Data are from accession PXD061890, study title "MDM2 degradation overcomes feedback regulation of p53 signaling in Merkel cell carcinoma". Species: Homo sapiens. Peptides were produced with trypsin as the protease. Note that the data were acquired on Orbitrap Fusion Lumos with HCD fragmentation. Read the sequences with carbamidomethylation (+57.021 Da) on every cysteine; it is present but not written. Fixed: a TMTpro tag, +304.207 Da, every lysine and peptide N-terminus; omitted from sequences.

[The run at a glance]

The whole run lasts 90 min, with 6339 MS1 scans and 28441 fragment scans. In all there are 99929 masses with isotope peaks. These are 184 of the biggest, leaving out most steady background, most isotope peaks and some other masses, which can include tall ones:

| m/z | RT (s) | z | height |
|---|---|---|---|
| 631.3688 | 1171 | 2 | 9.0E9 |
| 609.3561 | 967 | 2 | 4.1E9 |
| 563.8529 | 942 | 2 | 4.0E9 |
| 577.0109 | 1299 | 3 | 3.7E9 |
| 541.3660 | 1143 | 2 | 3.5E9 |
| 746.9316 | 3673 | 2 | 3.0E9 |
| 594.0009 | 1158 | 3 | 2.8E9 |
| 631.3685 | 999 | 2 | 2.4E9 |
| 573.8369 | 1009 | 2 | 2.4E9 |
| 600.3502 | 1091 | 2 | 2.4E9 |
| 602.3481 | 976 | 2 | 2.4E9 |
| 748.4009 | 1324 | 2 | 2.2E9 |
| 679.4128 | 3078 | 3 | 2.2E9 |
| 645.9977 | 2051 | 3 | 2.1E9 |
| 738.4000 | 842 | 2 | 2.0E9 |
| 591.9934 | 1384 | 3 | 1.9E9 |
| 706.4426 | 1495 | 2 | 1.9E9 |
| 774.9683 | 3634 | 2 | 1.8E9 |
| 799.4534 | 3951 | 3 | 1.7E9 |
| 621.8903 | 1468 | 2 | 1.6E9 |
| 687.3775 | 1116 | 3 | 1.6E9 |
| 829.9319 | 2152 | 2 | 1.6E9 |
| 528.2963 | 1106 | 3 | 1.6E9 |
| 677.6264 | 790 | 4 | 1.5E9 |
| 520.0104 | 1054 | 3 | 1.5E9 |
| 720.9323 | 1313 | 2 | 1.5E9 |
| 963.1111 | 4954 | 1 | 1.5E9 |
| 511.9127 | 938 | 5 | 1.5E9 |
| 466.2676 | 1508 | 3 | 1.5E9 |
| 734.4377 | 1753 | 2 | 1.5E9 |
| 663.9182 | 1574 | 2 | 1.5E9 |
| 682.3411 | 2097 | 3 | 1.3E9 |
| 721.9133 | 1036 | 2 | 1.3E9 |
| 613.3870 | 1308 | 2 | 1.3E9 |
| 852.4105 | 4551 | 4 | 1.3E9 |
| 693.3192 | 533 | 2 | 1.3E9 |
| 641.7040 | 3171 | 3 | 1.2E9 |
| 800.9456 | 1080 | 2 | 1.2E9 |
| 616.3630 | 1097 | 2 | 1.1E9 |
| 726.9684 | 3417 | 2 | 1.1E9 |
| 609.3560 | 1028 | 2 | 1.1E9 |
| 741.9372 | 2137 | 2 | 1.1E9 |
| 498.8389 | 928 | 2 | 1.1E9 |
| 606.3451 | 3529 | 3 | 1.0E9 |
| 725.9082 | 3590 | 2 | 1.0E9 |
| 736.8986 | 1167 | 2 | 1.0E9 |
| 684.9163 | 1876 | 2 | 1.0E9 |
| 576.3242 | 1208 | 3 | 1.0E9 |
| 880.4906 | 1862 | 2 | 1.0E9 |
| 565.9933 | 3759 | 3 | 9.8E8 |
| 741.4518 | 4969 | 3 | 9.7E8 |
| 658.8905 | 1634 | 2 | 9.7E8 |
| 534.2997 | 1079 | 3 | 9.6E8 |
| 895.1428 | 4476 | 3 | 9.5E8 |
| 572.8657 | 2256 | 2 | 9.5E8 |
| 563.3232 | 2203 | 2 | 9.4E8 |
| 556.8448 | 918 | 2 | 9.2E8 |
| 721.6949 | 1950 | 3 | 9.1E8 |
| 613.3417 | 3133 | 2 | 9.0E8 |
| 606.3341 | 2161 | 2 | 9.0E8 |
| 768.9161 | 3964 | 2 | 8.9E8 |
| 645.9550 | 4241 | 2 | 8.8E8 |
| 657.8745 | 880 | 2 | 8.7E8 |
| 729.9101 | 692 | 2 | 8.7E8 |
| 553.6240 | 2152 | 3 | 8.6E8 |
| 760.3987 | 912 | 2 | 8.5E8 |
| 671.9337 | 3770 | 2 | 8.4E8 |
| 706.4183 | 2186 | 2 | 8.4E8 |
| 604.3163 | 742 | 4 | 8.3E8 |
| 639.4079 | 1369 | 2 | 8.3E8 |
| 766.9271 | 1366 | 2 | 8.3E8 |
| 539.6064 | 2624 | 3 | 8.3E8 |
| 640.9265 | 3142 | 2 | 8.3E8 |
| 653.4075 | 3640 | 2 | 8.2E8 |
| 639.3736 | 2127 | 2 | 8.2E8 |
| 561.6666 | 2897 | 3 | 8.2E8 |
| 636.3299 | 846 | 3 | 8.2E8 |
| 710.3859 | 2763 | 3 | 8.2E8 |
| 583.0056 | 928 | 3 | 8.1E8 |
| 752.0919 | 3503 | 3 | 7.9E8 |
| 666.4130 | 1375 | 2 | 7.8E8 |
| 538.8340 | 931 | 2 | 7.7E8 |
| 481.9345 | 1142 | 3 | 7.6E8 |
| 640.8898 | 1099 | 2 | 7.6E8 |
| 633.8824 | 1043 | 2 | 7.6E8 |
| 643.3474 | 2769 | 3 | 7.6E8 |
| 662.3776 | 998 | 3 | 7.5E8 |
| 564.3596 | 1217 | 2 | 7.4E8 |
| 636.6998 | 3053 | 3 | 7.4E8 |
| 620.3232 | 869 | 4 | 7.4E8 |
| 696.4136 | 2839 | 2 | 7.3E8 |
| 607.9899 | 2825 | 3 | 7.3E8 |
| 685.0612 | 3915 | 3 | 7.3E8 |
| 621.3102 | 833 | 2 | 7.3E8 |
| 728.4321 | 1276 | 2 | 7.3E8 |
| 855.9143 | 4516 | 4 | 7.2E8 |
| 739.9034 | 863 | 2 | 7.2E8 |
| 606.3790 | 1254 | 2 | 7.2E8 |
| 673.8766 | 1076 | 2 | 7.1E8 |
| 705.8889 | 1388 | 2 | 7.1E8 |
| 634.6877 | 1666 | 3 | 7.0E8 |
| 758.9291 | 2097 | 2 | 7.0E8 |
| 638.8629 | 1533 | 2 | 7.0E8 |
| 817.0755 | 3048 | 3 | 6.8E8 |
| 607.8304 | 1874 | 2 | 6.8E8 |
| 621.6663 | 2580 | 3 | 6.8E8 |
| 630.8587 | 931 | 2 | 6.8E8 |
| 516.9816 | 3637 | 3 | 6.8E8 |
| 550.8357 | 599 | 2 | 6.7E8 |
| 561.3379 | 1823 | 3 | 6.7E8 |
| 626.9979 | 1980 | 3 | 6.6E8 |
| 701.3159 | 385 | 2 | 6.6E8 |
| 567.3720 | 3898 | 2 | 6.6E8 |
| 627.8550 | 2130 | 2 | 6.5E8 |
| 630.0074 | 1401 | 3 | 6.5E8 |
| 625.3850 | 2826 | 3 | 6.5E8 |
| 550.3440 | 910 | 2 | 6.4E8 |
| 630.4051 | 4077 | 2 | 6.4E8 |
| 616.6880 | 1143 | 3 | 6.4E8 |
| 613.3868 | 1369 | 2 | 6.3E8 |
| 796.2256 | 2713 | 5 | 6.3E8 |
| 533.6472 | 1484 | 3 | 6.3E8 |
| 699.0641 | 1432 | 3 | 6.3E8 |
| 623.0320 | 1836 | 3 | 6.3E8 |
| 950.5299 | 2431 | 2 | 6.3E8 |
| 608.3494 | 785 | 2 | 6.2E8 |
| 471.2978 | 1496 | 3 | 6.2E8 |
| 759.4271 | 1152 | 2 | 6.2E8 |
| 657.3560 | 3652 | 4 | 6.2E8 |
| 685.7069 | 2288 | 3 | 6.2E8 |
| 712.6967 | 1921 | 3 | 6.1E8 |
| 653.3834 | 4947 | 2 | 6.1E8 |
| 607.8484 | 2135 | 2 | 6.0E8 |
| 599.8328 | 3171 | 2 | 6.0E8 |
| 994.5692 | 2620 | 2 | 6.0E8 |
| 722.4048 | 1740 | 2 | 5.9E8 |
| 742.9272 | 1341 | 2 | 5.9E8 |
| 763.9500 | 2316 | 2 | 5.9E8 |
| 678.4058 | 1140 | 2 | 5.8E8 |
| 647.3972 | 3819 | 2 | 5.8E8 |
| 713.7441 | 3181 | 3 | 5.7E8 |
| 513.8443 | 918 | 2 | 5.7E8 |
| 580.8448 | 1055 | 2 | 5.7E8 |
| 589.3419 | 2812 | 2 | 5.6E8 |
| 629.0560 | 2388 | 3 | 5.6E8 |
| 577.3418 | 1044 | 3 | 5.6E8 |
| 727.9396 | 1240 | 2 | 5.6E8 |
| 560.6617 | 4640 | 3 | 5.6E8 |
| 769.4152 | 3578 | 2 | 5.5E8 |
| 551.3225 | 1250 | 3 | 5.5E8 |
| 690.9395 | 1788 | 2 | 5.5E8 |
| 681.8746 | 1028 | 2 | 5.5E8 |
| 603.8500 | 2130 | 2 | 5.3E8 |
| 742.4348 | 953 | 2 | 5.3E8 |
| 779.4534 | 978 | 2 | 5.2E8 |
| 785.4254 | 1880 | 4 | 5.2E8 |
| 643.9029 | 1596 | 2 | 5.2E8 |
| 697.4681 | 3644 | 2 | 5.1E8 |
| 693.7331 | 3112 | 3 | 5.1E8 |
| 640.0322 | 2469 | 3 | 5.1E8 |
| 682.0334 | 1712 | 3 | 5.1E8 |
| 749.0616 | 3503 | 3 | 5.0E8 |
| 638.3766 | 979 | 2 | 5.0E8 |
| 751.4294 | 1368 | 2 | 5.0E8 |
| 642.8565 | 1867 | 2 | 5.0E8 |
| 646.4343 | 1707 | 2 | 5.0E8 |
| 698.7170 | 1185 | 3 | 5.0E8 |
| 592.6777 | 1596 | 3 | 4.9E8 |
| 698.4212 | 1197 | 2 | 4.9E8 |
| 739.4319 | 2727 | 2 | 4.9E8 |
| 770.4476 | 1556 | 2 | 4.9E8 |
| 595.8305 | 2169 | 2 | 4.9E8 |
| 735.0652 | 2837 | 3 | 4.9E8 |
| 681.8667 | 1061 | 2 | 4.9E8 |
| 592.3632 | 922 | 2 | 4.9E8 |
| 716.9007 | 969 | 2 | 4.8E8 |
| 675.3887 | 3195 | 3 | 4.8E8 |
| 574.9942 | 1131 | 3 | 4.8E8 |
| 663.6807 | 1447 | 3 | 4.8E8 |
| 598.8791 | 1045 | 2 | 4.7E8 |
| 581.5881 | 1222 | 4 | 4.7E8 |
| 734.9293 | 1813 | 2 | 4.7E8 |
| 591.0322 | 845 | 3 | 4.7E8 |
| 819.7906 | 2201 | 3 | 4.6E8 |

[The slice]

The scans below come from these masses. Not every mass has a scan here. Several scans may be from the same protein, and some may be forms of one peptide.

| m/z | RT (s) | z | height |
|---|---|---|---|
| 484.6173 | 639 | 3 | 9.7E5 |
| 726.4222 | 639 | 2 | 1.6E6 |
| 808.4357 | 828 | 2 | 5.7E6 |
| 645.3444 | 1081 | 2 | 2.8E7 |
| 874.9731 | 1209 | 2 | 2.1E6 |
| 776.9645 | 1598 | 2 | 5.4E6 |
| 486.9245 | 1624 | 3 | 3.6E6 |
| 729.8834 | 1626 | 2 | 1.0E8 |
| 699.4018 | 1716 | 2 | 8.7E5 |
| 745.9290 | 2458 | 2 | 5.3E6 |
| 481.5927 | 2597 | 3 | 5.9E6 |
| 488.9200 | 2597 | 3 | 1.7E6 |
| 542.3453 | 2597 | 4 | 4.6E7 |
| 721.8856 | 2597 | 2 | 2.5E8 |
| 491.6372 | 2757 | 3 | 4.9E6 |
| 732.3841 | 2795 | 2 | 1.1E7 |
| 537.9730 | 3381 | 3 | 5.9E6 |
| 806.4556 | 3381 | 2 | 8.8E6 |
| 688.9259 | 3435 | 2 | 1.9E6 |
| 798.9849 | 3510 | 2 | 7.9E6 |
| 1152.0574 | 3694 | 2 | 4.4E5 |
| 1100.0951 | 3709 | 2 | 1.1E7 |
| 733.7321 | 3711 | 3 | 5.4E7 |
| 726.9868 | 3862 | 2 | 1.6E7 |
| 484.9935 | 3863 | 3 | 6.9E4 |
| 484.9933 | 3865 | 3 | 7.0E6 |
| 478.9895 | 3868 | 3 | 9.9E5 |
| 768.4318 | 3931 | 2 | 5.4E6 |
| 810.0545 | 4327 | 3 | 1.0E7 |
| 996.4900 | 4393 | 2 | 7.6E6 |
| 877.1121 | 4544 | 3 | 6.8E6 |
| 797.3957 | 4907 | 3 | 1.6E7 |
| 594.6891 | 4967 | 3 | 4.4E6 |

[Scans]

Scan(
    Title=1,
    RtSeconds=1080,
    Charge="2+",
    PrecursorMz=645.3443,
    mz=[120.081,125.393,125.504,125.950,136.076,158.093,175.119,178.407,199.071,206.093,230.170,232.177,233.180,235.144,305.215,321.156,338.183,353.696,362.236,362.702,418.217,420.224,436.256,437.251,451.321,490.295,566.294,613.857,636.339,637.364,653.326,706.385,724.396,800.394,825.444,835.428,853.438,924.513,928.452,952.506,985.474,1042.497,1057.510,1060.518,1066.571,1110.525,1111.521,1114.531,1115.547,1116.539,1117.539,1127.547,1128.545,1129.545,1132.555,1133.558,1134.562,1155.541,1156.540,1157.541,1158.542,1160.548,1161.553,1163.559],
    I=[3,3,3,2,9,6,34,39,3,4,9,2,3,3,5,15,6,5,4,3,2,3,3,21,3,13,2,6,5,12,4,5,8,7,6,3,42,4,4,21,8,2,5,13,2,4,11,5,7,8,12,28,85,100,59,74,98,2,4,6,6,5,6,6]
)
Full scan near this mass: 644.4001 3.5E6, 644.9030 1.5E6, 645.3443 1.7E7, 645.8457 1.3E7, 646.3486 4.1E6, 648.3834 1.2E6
Match: GQFSEVYR, firm
Protein: Serine/threonine-protein kinase Nek7 (NEK7, Q8TDX7)
Annotated peaks: {"120.081": "Imm-F", "136.076": "Imm-Y", "158.093": "y1-NH3", "175.119": "y1", "305.215": "cleaved tag", "321.156": "y2-NH3", "338.183": "y2", "362.236": "b1", "420.224": "y3-NH3", "437.251": "y3", "490.295": "b2", "566.294": "y4", "636.339": "precursor-H2O²⁺", "637.364": "b3", "653.326": "y5", "706.385": "b4-H2O", "724.396": "b4", "800.394": "y6", "825.444": "a5", "835.428": "b5-H2O", "853.438": "b5", "924.513": "a6", "928.452": "y7", "952.506": "b6"}

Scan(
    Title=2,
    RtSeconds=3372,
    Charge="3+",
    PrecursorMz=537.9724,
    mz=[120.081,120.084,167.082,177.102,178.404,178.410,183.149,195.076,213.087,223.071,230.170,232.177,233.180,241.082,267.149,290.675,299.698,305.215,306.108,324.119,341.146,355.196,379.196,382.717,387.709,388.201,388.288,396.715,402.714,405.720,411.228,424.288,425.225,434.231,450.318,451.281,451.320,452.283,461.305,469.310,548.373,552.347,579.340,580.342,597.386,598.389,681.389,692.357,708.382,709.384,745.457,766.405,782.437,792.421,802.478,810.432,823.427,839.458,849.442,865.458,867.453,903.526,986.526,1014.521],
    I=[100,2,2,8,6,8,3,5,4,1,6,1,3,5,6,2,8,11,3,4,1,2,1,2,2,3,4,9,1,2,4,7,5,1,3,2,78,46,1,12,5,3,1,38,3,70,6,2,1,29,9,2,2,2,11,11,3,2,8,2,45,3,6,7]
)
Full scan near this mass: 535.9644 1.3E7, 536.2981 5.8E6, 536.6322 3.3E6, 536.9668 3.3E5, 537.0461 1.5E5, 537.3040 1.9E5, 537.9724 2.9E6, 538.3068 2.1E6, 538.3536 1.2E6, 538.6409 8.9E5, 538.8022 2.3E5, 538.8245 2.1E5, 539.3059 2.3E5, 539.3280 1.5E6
Match: FQETGFFK, firm
Protein: STAM-binding protein (STAMBP, O95630)
Annotated peaks: {"120.081": "Imm-F", "299.698": "y2²⁺", "305.215": "cleaved tag", "424.288": "a1", "451.320": "y1", "452.283": "b1", "552.347": "a2", "580.342": "b2", "598.389": "y2", "681.389": "a3", "692.357": "b3-NH3", "709.384": "b3", "745.457": "y3", "782.437": "a4", "792.421": "b4-H2O", "802.478": "y4", "810.432": "b4", "839.458": "a5", "849.442": "b5-H2O", "867.453": "b5", "903.526": "y5", "986.526": "a6", "1014.521": "b6"}

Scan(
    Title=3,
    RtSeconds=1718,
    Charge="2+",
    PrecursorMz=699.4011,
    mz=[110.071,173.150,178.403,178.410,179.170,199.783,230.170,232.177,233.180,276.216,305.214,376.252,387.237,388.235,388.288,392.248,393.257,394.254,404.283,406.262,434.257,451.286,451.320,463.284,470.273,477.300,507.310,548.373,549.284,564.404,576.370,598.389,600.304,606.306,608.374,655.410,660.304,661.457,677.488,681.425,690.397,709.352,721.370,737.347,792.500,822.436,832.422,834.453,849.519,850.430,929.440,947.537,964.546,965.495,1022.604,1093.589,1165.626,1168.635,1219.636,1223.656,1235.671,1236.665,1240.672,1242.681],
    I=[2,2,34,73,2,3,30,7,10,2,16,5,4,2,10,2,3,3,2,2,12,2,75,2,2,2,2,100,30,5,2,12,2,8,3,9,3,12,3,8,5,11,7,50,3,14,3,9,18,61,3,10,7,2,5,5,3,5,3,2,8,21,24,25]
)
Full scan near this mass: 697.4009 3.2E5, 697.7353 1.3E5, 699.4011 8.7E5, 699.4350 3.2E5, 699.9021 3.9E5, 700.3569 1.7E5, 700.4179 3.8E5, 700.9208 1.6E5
Match: EDGMLPK, firm
Protein: Neuronal cell adhesion molecule (NRCAM, Q92823)
Annotated peaks: {"305.214": "cleaved tag", "388.235": "y4-NH3²⁺", "406.262": "a1", "434.257": "b1", "451.320": "y1", "548.373": "y2", "549.284": "b2", "606.306": "b3", "661.457": "y3", "690.397": "precursor-H2O²⁺", "709.352": "a4", "737.347": "b4", "792.500": "y4", "822.436": "a5", "832.422": "b5-H2O", "849.519": "y5", "850.430": "b5", "964.546": "y6"}

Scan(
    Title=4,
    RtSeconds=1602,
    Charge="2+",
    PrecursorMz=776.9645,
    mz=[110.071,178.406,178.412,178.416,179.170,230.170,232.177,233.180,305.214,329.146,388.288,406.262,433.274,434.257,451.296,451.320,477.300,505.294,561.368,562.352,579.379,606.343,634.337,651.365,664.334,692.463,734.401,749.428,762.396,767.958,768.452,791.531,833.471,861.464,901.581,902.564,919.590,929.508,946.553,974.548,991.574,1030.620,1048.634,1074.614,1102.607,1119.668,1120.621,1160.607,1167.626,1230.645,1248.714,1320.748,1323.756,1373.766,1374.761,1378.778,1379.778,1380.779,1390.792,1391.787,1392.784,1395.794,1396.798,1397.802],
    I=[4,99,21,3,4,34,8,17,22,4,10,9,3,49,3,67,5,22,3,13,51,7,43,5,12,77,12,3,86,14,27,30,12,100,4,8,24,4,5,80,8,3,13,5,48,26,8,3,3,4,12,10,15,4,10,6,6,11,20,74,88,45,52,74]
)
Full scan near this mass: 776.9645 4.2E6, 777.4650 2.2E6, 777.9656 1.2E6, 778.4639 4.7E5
Match: EAEQVLQK, firm
Protein: Non-structural maintenance of chromosomes element 1 homolog (NSMCE1, Q8WV22)
Annotated peaks: {"305.214": "cleaved tag", "329.146": "internal-AEQ", "406.262": "a1", "434.257": "b1", "451.320": "y1", "477.300": "a2", "505.294": "b2", "561.368": "y2-H2O", "562.352": "y2-NH3", "579.379": "y2", "606.343": "a3", "634.337": "b3", "692.463": "y3", "734.401": "a4", "762.396": "b4", "767.958": "precursor-H2O²⁺", "768.452": "precursor-NH3²⁺", "791.531": "y4", "833.471": "a5", "861.464": "b5", "902.564": "y5-NH3", "919.590": "y5", "946.553": "a6", "974.548": "b6", "1030.620": "y6-H2O", "1048.634": "y6", "1074.614": "a7", "1102.607": "b7", "1119.668": "y7"}

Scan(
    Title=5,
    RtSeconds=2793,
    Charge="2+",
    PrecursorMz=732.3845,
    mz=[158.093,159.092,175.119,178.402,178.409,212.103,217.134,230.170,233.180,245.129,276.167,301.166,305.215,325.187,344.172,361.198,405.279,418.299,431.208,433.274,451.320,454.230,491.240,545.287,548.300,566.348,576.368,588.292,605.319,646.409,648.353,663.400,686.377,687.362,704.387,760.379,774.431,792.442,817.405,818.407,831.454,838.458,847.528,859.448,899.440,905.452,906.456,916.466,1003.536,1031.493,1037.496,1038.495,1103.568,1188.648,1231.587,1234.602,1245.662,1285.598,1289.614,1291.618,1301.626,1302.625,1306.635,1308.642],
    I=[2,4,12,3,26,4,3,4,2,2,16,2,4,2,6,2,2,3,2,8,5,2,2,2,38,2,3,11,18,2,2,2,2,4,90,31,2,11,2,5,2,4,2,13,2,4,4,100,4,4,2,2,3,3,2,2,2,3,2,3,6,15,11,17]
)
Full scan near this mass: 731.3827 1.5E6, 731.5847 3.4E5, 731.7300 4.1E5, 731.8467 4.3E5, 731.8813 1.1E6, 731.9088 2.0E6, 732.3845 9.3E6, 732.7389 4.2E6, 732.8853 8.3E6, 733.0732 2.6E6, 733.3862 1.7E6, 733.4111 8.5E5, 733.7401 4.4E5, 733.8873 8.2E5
Match: QDPDVPFWR, firm
Protein: Enhancer of mRNA-decapping protein 4 (EDC4, Q6P2E9)
Annotated peaks: {"158.093": "y1-NH3", "159.092": "Imm-W", "175.119": "y1", "217.134": "internal-PF-CO", "245.129": "internal-PF", "305.215": "cleaved tag", "344.172": "y2-NH3", "361.198": "y2", "405.279": "a1", "431.208": "internal-PFW", "433.274": "b1", "491.240": "y3-NH3", "548.300": "b2", "588.292": "y4-NH3", "605.319": "y4", "687.362": "y5-NH3", "704.387": "y5", "760.379": "b4", "831.454": "a5", "859.448": "b5", "899.440": "y7-NH3", "916.466": "y7", "1031.493": "y8", "1103.568": "b7"}

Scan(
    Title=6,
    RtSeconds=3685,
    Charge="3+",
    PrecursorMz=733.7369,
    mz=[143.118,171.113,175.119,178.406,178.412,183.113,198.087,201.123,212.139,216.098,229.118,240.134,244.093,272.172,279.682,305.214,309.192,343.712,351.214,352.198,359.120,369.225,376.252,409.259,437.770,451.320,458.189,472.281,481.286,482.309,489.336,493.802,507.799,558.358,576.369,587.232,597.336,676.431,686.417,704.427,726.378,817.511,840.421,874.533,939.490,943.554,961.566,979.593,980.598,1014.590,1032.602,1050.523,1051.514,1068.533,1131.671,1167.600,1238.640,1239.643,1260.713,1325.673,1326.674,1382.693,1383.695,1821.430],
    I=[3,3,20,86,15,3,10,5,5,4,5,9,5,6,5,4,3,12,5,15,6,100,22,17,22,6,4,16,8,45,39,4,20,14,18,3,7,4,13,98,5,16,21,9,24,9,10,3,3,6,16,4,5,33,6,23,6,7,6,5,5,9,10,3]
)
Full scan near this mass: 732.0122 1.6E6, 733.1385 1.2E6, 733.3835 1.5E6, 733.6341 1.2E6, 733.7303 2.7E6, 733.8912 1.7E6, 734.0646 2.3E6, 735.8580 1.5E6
Match: ALSQLGSAVEVNEDIPPR, firm
Protein: STAM-binding protein (STAMBP, O95630)
Annotated peaks: {"143.118": "internal-LG-CO", "171.113": "internal-LG", "175.119": "y1", "183.113": "internal-LS-H2O", "198.087": "internal-SQ-H2O", "201.123": "internal-LS", "216.098": "internal-SQ", "229.118": "internal-VE", "244.093": "internal-NE", "272.172": "y2", "305.214": "cleaved tag", "351.214": "y3-H2O", "352.198": "y3-NH3", "359.120": "internal-NED", "369.225": "y3", "376.252": "b1", "458.189": "internal-VNED", "482.309": "y4", "489.336": "b2", "558.358": "b3-H2O", "576.369": "b3", "597.336": "y5", "676.431": "a4", "686.417": "b4-H2O", "704.427": "b4", "726.378": "y6", "817.511": "b5", "840.421": "y7", "874.533": "b6", "939.490": "y8", "943.554": "b7-H2O", "961.566": "b7", "1014.590": "b8-H2O", "1032.602": "b8", "1050.523": "y9-H2O", "1051.514": "y9-NH3", "1068.533": "y9", "1131.671": "b9", "1167.600": "y10", "1238.640": "y11", "1239.643": "y11+i", "1260.713": "b10", "1325.673": "y12", "1326.674": "y12+i", "1382.693": "y13", "1383.695": "y13+i"}

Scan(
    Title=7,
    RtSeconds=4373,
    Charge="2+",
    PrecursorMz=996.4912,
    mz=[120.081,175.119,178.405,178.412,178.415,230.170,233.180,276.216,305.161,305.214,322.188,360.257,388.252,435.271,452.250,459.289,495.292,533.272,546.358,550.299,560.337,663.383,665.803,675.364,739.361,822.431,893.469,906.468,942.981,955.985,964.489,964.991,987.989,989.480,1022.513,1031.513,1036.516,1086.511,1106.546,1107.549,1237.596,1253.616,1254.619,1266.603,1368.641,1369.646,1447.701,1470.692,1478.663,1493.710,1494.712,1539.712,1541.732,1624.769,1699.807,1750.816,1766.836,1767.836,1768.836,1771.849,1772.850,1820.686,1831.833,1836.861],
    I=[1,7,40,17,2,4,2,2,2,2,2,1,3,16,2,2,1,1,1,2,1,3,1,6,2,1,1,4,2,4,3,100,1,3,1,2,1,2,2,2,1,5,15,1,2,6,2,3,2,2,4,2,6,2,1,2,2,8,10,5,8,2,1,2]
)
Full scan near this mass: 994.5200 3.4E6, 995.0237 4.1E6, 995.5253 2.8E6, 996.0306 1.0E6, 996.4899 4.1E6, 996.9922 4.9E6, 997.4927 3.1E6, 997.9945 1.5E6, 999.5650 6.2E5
Match: M[Oxidation]ATDFAENELDLFR, firm
Protein: Non-structural maintenance of chromosomes element 1 homolog (NSMCE1, Q8WV22)
Annotated peaks: {"120.081": "Imm-F", "175.119": "y1", "305.161": "y2-NH3", "305.214": "cleaved tag", "322.188": "y2", "435.271": "y3", "452.250": "b1", "459.289": "b2-CH4SO", "495.292": "a2", "533.272": "y4-NH3", "550.299": "y4", "560.337": "b3-CH4SO", "663.383": "y5", "675.364": "b4-CH4SO", "739.361": "b4", "822.431": "b5-CH4SO", "893.469": "b6-CH4SO", "906.468": "y7", "964.489": "precursor-CH4SO²⁺", "1022.513": "b7-CH4SO", "1086.511": "b7", "1106.546": "y9", "1107.549": "y9+i", "1253.616": "y10", "1368.641": "y11", "1493.710": "b11-CH4SO"}

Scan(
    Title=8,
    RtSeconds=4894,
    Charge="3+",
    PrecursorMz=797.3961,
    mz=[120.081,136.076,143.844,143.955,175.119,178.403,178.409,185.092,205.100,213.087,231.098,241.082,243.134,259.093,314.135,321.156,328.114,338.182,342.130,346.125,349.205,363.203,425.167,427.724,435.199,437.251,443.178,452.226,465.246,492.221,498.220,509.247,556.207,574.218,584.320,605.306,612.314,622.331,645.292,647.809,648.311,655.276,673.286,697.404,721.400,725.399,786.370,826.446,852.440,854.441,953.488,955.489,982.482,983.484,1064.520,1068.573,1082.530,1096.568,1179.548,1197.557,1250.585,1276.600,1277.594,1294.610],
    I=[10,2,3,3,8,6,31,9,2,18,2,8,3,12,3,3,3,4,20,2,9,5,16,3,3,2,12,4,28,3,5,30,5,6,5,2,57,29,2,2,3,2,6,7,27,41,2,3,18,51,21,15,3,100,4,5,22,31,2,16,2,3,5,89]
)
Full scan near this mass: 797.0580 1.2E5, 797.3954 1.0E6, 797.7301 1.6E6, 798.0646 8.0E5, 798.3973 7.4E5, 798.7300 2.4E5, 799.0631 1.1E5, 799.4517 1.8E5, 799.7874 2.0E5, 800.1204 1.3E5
Match: CFIEEIPDETMVIGNYR, firm
Protein: Transmembrane emp24 domain-containing protein 4 (TMED4, Q7Z7H5) (or a close relative)
Annotated peaks: {"120.081": "Imm-F", "136.076": "Imm-Y", "175.119": "y1", "185.092": "internal-PD-CO", "213.087": "internal-PD", "231.098": "internal-ET", "241.082": "internal-EE-H2O", "243.134": "internal-IE", "259.093": "internal-EE", "321.156": "y2-NH3", "328.114": "internal-DET-H2O", "338.182": "y2", "342.130": "internal-PDE", "346.125": "internal-DET", "435.199": "y3-NH3", "437.251": "a1", "443.178": "internal-PDET", "452.226": "y3", "465.246": "b1", "492.221": "y4-NH3", "509.247": "y4", "574.218": "internal-PDETM", "584.320": "a2", "605.306": "y5-NH3", "612.314": "b2", "622.331": "y5", "647.809": "y11²⁺", "673.286": "internal-PDETMV", "697.404": "a3", "721.400": "y6", "725.399": "b3", "826.446": "a4", "852.440": "y7", "854.441": "b4", "953.488": "y8", "955.489": "a5", "983.484": "b5", "1064.520": "y9-H2O", "1068.573": "a6", "1082.530": "y9", "1096.568": "b6", "1179.548": "y10-H2O", "1197.557": "y10", "1276.600": "y11-H2O", "1277.594": "y11-NH3", "1294.610": "y11"}

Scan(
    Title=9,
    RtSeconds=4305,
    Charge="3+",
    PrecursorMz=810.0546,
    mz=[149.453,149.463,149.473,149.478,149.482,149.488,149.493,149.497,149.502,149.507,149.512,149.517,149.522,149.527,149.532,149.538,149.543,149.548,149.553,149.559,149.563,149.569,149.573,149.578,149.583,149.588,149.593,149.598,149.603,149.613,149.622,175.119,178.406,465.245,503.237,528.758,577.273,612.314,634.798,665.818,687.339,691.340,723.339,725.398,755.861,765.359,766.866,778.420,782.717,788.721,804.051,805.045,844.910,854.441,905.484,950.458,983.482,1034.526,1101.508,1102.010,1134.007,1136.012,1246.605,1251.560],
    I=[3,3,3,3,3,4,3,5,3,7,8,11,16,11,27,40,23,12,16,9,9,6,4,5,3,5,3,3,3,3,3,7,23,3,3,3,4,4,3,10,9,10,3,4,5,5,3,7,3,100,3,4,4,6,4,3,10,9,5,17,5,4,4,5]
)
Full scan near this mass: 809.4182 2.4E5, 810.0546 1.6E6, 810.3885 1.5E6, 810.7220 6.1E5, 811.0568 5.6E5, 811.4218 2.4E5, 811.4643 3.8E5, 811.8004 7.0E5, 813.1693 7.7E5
Match: not identified

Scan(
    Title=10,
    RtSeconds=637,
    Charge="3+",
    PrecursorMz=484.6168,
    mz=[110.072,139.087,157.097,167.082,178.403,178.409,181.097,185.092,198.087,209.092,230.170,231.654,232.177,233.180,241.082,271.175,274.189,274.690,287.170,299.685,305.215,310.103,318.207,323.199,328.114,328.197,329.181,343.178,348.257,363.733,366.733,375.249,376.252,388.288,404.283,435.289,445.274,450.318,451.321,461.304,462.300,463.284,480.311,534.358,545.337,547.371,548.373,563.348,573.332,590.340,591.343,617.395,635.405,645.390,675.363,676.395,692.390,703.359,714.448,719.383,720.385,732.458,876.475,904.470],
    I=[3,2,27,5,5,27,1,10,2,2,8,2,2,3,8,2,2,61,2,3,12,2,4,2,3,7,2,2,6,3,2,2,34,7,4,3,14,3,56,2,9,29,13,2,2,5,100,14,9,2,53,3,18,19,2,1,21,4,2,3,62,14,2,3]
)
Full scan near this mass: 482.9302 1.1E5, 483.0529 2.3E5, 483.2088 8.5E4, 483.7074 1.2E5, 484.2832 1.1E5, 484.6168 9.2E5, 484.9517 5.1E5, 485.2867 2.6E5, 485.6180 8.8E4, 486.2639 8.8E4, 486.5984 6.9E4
Match: ASQEPSPK, firm
Protein: FLYWCH family member 2 (FLYWCH2, Q96CP2)
Annotated peaks: {"157.097": "internal-PS-CO", "167.082": "internal-PS-H2O", "185.092": "internal-PS", "274.690": "y2²⁺", "305.215": "cleaved tag", "318.207": "y3²⁺", "348.257": "a1", "366.733": "y4²⁺", "376.252": "b1", "435.289": "a2", "445.274": "b2-H2O", "451.321": "y1", "463.284": "b2", "548.373": "y2", "563.348": "a3", "573.332": "b3-H2O", "591.343": "b3", "617.395": "y3-H2O", "635.405": "y3", "692.390": "a4", "703.359": "b4-NH3", "714.448": "y4-H2O", "720.385": "b4", "732.458": "y4", "876.475": "a6", "904.470": "b6"}

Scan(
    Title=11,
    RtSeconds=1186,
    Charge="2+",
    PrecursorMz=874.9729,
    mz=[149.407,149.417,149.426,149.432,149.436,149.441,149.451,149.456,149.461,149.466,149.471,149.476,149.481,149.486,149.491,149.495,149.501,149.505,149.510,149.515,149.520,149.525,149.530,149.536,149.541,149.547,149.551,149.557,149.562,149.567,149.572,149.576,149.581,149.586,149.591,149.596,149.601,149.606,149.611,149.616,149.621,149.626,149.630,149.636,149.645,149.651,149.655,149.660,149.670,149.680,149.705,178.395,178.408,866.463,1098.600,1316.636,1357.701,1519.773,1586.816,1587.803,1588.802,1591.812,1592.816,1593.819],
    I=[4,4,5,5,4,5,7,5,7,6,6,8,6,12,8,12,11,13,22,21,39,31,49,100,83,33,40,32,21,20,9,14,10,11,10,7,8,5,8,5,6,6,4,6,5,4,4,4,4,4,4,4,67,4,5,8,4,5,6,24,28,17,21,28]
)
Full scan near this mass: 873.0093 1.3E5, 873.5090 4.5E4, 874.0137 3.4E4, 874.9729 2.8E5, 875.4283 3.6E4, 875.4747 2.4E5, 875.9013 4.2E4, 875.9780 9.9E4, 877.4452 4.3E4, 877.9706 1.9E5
Match: no reliable match

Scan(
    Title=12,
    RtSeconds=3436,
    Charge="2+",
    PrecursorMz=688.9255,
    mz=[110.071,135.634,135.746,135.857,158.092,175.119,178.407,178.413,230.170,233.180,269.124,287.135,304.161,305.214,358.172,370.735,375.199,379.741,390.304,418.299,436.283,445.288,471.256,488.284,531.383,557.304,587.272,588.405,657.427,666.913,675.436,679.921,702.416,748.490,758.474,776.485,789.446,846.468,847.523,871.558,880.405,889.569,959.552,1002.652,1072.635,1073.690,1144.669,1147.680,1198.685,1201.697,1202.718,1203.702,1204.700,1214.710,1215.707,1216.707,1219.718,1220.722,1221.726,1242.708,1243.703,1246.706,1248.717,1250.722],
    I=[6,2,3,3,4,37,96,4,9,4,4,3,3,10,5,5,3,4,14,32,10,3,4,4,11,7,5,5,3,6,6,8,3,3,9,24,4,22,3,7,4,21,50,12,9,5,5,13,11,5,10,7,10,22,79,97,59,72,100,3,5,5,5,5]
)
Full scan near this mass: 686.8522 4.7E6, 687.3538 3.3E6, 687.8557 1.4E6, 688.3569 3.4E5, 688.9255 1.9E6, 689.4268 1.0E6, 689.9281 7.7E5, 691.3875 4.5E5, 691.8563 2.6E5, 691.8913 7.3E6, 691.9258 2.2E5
Match: ILGSTILAER, firm
Protein: E3 ubiquitin-protein ligase NEURL1 (NEURL1, O76050)
Annotated peaks: {"158.092": "y1-NH3", "175.119": "y1", "287.135": "y2-NH3", "304.161": "y2", "305.214": "cleaved tag", "358.172": "y3-NH3", "375.199": "y3", "390.304": "a1", "418.299": "b1", "471.256": "y4-NH3", "488.284": "y4", "531.383": "b2", "588.405": "b3", "657.427": "b4-H2O", "675.436": "b4", "679.921": "precursor-H2O²⁺", "702.416": "y6", "748.490": "a5", "758.474": "b5-H2O", "776.485": "b5", "789.446": "y7", "846.468": "y8", "871.558": "b6-H2O", "889.569": "b6", "959.552": "y9", "1002.652": "b7", "1073.690": "b8"}

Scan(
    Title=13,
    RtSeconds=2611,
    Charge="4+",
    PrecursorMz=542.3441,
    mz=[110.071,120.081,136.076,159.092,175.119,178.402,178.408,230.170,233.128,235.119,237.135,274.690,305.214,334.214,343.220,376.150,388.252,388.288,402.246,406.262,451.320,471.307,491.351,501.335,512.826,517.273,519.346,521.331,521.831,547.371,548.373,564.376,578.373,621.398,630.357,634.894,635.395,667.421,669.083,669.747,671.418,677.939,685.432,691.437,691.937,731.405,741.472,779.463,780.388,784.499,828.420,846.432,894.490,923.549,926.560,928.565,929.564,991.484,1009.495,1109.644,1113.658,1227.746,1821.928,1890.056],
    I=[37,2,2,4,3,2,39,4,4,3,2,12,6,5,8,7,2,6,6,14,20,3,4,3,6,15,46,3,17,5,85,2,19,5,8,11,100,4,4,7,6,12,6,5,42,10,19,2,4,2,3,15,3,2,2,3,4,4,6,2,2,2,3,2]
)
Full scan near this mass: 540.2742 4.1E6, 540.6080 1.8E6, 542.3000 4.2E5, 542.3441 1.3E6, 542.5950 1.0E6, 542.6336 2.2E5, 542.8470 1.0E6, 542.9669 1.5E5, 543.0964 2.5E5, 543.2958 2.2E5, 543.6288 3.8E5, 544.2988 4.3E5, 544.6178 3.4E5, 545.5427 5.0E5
Match: KFGTINIVHPK, firm
Protein: Phosphoserine aminotransferase (PSAT1, Q9Y617)
Annotated peaks: {"110.071": "Imm-H", "120.081": "Imm-F", "235.119": "internal-HP", "237.135": "internal-VH", "274.690": "y2²⁺", "305.214": "cleaved tag", "343.220": "y3²⁺", "451.320": "y1", "471.307": "b3²⁺", "512.826": "b4-H2O²⁺", "521.831": "b4²⁺", "548.373": "y2", "578.373": "b5²⁺", "635.395": "b6²⁺", "667.421": "y3-H2O", "685.432": "y3", "691.937": "b7²⁺", "741.472": "b8²⁺", "784.499": "y4"}

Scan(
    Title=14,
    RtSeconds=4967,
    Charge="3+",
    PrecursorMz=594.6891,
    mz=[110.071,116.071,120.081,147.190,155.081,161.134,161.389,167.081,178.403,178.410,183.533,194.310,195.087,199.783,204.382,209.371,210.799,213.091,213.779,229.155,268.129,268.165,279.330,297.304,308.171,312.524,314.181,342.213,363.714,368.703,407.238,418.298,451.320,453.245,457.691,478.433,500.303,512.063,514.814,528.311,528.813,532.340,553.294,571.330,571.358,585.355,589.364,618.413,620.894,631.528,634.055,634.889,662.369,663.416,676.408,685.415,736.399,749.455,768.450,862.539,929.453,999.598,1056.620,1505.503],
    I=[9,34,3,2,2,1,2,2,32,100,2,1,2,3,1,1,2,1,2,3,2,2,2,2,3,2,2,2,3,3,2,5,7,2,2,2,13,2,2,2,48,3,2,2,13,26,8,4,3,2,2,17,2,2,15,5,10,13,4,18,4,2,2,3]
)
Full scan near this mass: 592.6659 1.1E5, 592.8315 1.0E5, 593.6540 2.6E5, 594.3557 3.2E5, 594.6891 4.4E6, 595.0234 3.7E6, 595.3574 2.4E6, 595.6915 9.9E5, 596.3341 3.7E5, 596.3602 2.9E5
Match: LSLMLHGLVTPSLP, firm
Protein: Enhancer of mRNA-decapping protein 4 (EDC4, Q6P2E9)
Annotated peaks: {"110.071": "Imm-H", "116.071": "y1", "195.087": "internal-HG", "229.155": "y2", "308.171": "internal-LHG", "407.238": "internal-HGLV", "418.298": "b1", "500.303": "b6²⁺", "528.813": "b7²⁺", "585.355": "b8²⁺", "618.413": "b3", "634.889": "b9²⁺", "676.408": "b10-H2O²⁺", "685.415": "b10²⁺", "749.455": "b4", "768.450": "b12-H2O²⁺", "862.539": "b5", "999.598": "b6", "1056.620": "b7"}

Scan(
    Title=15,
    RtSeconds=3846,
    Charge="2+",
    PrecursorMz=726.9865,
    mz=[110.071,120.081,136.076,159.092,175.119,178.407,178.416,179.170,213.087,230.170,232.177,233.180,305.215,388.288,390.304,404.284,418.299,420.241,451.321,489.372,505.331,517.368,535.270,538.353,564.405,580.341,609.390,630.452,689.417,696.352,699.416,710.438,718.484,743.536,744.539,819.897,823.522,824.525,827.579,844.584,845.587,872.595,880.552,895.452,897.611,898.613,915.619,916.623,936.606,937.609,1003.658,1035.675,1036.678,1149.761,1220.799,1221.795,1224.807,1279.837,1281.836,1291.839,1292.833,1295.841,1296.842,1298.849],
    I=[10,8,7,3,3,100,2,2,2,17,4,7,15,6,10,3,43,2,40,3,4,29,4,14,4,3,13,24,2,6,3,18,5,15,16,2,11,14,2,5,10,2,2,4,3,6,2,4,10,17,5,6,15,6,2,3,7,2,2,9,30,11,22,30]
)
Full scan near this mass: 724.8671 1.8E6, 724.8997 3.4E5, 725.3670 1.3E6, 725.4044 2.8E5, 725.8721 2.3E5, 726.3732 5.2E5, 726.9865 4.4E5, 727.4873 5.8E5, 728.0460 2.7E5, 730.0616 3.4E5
Match: LVLLTASK, firm
Protein: FLYWCH family member 2 (FLYWCH2, Q96CP2)
Annotated peaks: {"305.215": "cleaved tag", "390.304": "a1", "418.299": "b1", "451.321": "y1", "489.372": "a2", "517.368": "b2", "538.353": "y2", "609.390": "y3", "630.452": "b3", "710.438": "y4", "743.536": "b4", "823.522": "y5", "844.584": "b5", "897.611": "b6-H2O", "915.619": "b6", "936.606": "y6", "1035.675": "y7"}

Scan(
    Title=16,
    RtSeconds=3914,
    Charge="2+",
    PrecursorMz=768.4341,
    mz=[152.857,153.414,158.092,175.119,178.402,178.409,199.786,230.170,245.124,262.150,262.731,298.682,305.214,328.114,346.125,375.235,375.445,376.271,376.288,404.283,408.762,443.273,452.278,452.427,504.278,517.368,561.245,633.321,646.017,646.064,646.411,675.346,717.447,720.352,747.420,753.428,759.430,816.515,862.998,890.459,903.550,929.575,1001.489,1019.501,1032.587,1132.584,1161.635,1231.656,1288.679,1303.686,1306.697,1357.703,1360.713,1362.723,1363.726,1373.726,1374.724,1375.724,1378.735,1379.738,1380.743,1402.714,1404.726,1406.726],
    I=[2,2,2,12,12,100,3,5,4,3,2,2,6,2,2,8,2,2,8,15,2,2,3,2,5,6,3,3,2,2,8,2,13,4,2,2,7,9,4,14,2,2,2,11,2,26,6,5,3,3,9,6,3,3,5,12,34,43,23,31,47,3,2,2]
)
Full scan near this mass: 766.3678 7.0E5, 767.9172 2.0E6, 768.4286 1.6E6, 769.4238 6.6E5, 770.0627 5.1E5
Match: VIEAVSEELSR, firm
Protein: Exocyst complex component 2 (EXOC2, Q96KP1)
Annotated peaks: {"158.092": "y1-NH3", "175.119": "y1", "245.124": "y2-NH3", "262.150": "y2", "305.214": "cleaved tag", "328.114": "internal-SEE-H2O", "346.125": "internal-SEE", "375.235": "y3", "376.288": "a1", "404.283": "b1", "504.278": "y4", "517.368": "b2", "633.321": "y5", "646.411": "b3", "717.447": "b4", "720.352": "y6", "759.430": "precursor-H2O²⁺", "816.515": "b5", "890.459": "y8", "903.550": "b6", "1001.489": "y9-H2O", "1019.501": "y9", "1032.587": "b7", "1132.584": "y10", "1161.635": "b8"}

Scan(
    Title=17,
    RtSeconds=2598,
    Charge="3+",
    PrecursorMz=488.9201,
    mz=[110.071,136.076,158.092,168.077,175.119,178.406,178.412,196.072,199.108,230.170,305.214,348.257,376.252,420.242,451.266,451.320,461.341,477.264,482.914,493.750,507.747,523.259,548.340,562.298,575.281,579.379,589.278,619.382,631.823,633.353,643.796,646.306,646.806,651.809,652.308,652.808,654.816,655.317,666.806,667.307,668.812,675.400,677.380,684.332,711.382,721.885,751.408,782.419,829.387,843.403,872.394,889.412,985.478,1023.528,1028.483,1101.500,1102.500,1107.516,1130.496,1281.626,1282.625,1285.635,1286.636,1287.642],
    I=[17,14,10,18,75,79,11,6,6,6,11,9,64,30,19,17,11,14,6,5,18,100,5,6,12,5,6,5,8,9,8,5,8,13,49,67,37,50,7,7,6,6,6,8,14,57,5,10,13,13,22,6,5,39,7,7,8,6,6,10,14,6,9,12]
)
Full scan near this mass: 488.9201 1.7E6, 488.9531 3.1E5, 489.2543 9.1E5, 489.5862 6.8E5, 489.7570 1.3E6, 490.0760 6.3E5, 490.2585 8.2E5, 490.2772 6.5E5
Match: DGVGMVEYLR and a sodium ion in place of a proton (+21.982 Da), position not fixed by the fragments, good
Protein: Serine/arginine-rich splicing factor 9 (SRSF9, Q13242)
Annotated peaks: {"136.076": "Imm-Y", "158.092": "y1-NH3", "175.119": "y1", "305.214": "cleaved tag", "420.242": "b1", "451.266": "y3", "477.264": "b2", "482.914": "precursor-H2O³⁺", "523.259": "y9²⁺", "548.340": "a3", "633.353": "b4", "684.332": "y5-NH3", "872.394": "y7-NH3", "1028.483": "y9-NH3"}

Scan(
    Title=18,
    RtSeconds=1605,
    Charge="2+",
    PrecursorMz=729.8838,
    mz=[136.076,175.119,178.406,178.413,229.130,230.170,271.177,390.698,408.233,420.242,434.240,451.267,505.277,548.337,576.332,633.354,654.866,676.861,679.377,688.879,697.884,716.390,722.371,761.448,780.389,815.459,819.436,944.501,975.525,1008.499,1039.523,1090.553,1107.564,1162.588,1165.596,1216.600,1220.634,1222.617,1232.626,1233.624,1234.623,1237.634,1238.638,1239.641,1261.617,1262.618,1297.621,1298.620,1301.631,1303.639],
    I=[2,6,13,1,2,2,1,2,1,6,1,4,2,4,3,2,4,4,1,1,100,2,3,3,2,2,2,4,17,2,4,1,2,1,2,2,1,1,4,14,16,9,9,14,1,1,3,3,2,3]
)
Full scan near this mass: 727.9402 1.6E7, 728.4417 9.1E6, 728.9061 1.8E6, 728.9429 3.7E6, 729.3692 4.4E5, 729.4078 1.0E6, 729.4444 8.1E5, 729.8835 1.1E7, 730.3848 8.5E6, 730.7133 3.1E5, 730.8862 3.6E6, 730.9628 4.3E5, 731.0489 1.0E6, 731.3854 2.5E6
Compared with scan 17, the neutral mass is about 5.99 Da lighter. Shared peaks include that scan's b1, b4, y1 and y3.
Match: DGVGM[Oxidation]VEYLR, good
Protein: Serine/arginine-rich splicing factor 9 (SRSF9, Q13242)
Annotated peaks: {"136.076": "Imm-Y", "175.119": "y1", "271.177": "y2-NH3", "420.242": "b1", "434.240": "y3-NH3", "451.267": "y3", "548.337": "a3", "576.332": "b3", "633.354": "b4", "679.377": "y5", "697.884": "precursor-CH4SO²⁺", "716.390": "b5-CH4SO", "780.389": "b5", "815.459": "b6-CH4SO", "819.436": "y7-CH4SO", "944.501": "b7-CH4SO", "975.525": "y9-CH4SO", "1008.499": "b7", "1039.523": "y9", "1107.564": "b8-CH4SO"}

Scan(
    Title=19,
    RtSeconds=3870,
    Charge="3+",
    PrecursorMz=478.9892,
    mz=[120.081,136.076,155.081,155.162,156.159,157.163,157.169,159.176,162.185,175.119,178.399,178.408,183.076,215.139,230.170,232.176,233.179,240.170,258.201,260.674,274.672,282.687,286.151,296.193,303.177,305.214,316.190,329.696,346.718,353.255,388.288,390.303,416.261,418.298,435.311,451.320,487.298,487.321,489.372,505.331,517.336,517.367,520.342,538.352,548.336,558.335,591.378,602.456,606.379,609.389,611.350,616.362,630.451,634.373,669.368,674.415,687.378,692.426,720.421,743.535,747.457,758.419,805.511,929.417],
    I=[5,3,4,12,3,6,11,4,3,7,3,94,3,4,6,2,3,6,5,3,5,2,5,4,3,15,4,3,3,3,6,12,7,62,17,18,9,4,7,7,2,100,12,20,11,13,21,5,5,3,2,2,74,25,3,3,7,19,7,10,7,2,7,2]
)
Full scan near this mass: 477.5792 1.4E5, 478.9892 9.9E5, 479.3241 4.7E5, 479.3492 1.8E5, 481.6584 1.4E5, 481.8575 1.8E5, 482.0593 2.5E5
Match: no confident match

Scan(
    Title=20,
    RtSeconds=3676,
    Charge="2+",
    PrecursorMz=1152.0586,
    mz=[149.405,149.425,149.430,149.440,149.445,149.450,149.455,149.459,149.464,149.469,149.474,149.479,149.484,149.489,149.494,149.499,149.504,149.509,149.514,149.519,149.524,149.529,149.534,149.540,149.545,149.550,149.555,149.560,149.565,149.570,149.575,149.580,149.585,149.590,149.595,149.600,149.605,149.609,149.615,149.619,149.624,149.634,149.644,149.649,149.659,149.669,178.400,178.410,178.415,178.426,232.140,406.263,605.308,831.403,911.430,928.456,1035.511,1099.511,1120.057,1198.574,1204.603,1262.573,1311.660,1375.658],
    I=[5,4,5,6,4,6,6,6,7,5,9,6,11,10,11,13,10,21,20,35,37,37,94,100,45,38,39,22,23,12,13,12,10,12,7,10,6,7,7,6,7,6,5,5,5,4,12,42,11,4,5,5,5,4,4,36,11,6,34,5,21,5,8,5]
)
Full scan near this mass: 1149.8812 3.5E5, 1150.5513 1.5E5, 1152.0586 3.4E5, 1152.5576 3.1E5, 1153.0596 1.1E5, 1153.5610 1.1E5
Match: TM[Oxidation]CGTLDYLPPEMIEGR, good
Protein: Aurora kinase B (AURKB, Q96GD4) (or a close relative)
Annotated peaks: {"232.140": "y2", "406.263": "b1", "605.308": "y5", "831.403": "y7", "911.430": "y8-NH3", "928.456": "y8", "1035.511": "b7-CH4SO", "1099.511": "b7", "1120.057": "precursor-CH4SO²⁺", "1198.574": "b8-CH4SO", "1204.603": "y10", "1262.573": "b8", "1311.660": "b9-CH4SO", "1375.658": "b9"}

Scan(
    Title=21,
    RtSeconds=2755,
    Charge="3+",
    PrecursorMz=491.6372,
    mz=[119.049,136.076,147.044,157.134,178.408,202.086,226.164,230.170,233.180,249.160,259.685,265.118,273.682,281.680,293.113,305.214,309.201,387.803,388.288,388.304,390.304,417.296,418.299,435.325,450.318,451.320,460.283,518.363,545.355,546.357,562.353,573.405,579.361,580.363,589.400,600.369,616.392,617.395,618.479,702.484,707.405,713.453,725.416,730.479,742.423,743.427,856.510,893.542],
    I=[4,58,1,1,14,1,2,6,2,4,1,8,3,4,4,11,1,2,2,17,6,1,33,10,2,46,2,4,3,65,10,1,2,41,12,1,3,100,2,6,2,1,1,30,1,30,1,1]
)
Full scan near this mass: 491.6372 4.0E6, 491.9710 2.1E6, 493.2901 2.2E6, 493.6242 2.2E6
Match: LQALYEK, firm
Protein: L-2-hydroxyglutarate dehydrogenase, mitochondrial (L2HGDH, Q9H9P8)
Annotated peaks: {"136.076": "Imm-Y", "226.164": "y1²⁺", "265.118": "internal-YE-CO", "281.680": "y2-H2O²⁺", "293.113": "internal-YE", "305.214": "cleaved tag", "390.304": "a1", "418.299": "b1", "451.320": "y1", "518.363": "a2", "546.357": "b2", "562.353": "y2-H2O", "580.363": "y2", "589.400": "a3", "600.369": "b3-NH3", "617.395": "b3", "702.484": "a4", "713.453": "b4-NH3", "725.416": "y3-H2O", "730.479": "b4", "743.427": "y3", "856.510": "y4", "893.542": "b5"}

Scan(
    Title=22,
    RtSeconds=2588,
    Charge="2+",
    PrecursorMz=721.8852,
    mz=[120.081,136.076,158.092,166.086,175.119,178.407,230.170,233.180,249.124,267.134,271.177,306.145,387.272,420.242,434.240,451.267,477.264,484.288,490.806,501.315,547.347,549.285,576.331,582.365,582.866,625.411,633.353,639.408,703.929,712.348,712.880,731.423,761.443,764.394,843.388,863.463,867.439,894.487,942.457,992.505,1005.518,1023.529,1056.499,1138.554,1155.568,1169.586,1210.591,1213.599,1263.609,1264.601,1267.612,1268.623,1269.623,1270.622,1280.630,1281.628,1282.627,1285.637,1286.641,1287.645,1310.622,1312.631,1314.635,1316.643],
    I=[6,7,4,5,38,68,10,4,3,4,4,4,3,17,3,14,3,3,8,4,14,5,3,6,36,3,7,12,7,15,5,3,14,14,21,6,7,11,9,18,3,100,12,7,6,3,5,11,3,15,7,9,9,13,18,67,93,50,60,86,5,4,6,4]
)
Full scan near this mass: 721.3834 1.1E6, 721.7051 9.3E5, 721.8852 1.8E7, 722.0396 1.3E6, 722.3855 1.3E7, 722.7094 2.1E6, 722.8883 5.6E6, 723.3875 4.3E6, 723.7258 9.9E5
Against scan 18, the neutral mass is about 16.00 Da lighter. Recurring here: that scan's b1, b3, b4, y1 and y3. Shifted by that mass: that scan's b5 to 764.394, b7 to 992.505, y9 to 1023.529.
Match: DGVGMVEYLR, firm
Protein: Serine/arginine-rich splicing factor 9 (SRSF9, Q13242)
Annotated peaks: {"136.076": "Imm-Y", "158.092": "y1-NH3", "175.119": "y1", "271.177": "y2-NH3", "420.242": "b1", "434.240": "y3-NH3", "451.267": "y3", "477.264": "b2", "576.331": "b3", "633.353": "b4", "712.880": "precursor-H2O²⁺", "764.394": "b5", "863.463": "b6", "867.439": "y7", "992.505": "b7", "1005.518": "y9-H2O", "1023.529": "y9", "1155.568": "b8"}
Probable second peptide in the scan: DEYMVNLVR (2+), giving y3 387.272, y4 501.315, b2 549.285, b3 712.348, y6 731.423, b4 843.388, y7 894.487, b5 942.457, b6 1056.499, b7 1169.586

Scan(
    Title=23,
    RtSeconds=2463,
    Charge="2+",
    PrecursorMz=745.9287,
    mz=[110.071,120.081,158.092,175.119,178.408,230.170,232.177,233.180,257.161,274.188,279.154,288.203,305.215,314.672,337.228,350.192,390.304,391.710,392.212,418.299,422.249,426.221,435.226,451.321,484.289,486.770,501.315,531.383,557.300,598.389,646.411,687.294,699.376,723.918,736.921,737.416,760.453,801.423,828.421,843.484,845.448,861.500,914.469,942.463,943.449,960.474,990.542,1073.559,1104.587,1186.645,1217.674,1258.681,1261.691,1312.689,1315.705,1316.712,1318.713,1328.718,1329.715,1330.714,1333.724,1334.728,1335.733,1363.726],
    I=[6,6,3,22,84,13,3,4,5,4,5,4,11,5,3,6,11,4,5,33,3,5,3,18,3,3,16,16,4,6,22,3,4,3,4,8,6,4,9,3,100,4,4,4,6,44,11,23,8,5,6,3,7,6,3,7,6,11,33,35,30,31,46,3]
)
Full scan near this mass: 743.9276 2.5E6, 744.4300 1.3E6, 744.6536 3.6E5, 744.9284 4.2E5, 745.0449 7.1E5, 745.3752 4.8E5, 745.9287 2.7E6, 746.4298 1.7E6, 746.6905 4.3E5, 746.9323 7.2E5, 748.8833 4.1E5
Match: IIN[Deamidated]NTENLVR, firm
Protein: Phosphoserine aminotransferase (PSAT1, Q9Y617)
Annotated peaks: {"158.092": "y1-NH3", "175.119": "y1", "257.161": "y2-NH3", "274.188": "y2", "305.215": "cleaved tag", "390.304": "a1", "418.299": "b1", "484.289": "y4-NH3", "501.315": "y4", "531.383": "b2", "646.411": "b3", "736.921": "precursor-H2O²⁺", "737.416": "precursor-NH3²⁺", "760.453": "b4", "828.421": "y7-NH3", "843.484": "b5-H2O", "845.448": "y7", "861.500": "b5", "942.463": "y8-H2O", "943.449": "y8-NH3", "960.474": "y8", "990.542": "b6", "1073.559": "y9", "1104.587": "b7", "1217.674": "b8"}

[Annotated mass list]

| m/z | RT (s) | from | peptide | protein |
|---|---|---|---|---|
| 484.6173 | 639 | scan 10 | ASQEPSPK | FLYWCH2 |
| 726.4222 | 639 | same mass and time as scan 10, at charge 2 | ASQEPSPK | FLYWCH2 |
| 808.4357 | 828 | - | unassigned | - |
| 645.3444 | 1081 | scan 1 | GQFSEVYR | NEK7 |
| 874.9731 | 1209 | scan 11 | unassigned | - |
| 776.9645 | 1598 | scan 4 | EAEQVLQK | NSMCE1 |
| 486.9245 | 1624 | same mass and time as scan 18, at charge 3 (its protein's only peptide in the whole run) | DGVGM[Oxidation]VEYLR | SRSF9 (rests on one peptide) |
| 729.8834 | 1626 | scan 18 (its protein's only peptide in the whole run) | DGVGM[Oxidation]VEYLR | SRSF9 (rests on one peptide) |
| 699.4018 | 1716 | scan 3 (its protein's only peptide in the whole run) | EDGMLPK | NRCAM (rests on one peptide) |
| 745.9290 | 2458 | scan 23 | IIN[Deamidated]NTENLVR | PSAT1 |
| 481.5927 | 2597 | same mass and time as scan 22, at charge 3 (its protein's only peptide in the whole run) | DGVGMVEYLR | SRSF9 (rests on one peptide) |
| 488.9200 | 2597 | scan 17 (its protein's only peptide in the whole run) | DGVGMVEYLR + a sodium ion in place of a proton (+21.982 Da) (site open) | SRSF9 (rests on one peptide) |
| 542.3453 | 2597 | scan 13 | KFGTINIVHPK | PSAT1 |
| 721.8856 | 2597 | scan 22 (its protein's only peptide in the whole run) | DGVGMVEYLR | SRSF9 (rests on one peptide) |
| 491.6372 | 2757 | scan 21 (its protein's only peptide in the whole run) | LQALYEK | L2HGDH (rests on one peptide) |
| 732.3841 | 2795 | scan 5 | QDPDVPFWR | EDC4 |
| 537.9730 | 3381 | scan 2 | FQETGFFK | STAMBP |
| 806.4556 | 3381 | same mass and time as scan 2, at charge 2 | FQETGFFK | STAMBP |
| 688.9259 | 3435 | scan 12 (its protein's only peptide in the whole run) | ILGSTILAER | NEURL1 (rests on one peptide) |
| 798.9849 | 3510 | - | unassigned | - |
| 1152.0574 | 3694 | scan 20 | TM[Oxidation]CGTLDYLPPEMIEGR | AURKB (or a close relative) |
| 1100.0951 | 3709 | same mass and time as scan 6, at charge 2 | ALSQLGSAVEVNEDIPPR | STAMBP |
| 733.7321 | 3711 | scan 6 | ALSQLGSAVEVNEDIPPR | STAMBP |
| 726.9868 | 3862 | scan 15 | LVLLTASK | FLYWCH2 |
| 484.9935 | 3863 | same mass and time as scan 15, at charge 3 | LVLLTASK | FLYWCH2 |
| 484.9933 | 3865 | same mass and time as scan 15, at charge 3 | LVLLTASK | FLYWCH2 |
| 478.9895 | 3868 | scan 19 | unassigned | - |
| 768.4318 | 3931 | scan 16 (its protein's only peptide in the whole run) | VIEAVSEELSR | EXOC2 (rests on one peptide) |
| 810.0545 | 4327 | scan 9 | unassigned | - |
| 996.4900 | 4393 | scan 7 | M[Oxidation]ATDFAENELDLFR | NSMCE1 |
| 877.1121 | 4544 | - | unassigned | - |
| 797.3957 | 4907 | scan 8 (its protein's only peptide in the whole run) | CFIEEIPDETMVIGNYR | TMED4 (or a close relative) (rests on one peptide) |
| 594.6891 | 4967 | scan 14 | LSLMLHGLVTPSLP | EDC4 |

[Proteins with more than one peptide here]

- Scans 2 and 6: 2 peptides of STAM-binding protein (STAMBP, O95630). These scans cover residues 17-34 and 371-378 of its 424 residues.
- Scans 4 and 7: 2 peptides of Non-structural maintenance of chromosomes element 1 homolog (NSMCE1, Q8WV22). These scans cover residues 97-110 and 145-152 of its 266 residues.
- Scans 5 and 14: 2 peptides of Enhancer of mRNA-decapping protein 4 (EDC4, Q6P2E9). These scans cover residues 360-368 and 1388-1401 of its 1401 residues.
- Scans 10 and 15: 2 peptides of FLYWCH family member 2 (FLYWCH2, Q96CP2). These scans cover residues 16-23 and 42-49 of its 140 residues.
- Scans 13 and 23: 2 peptides of Phosphoserine aminotransferase (PSAT1, Q9Y617). These scans cover residues 52-61 and 117-127 of its 370 residues.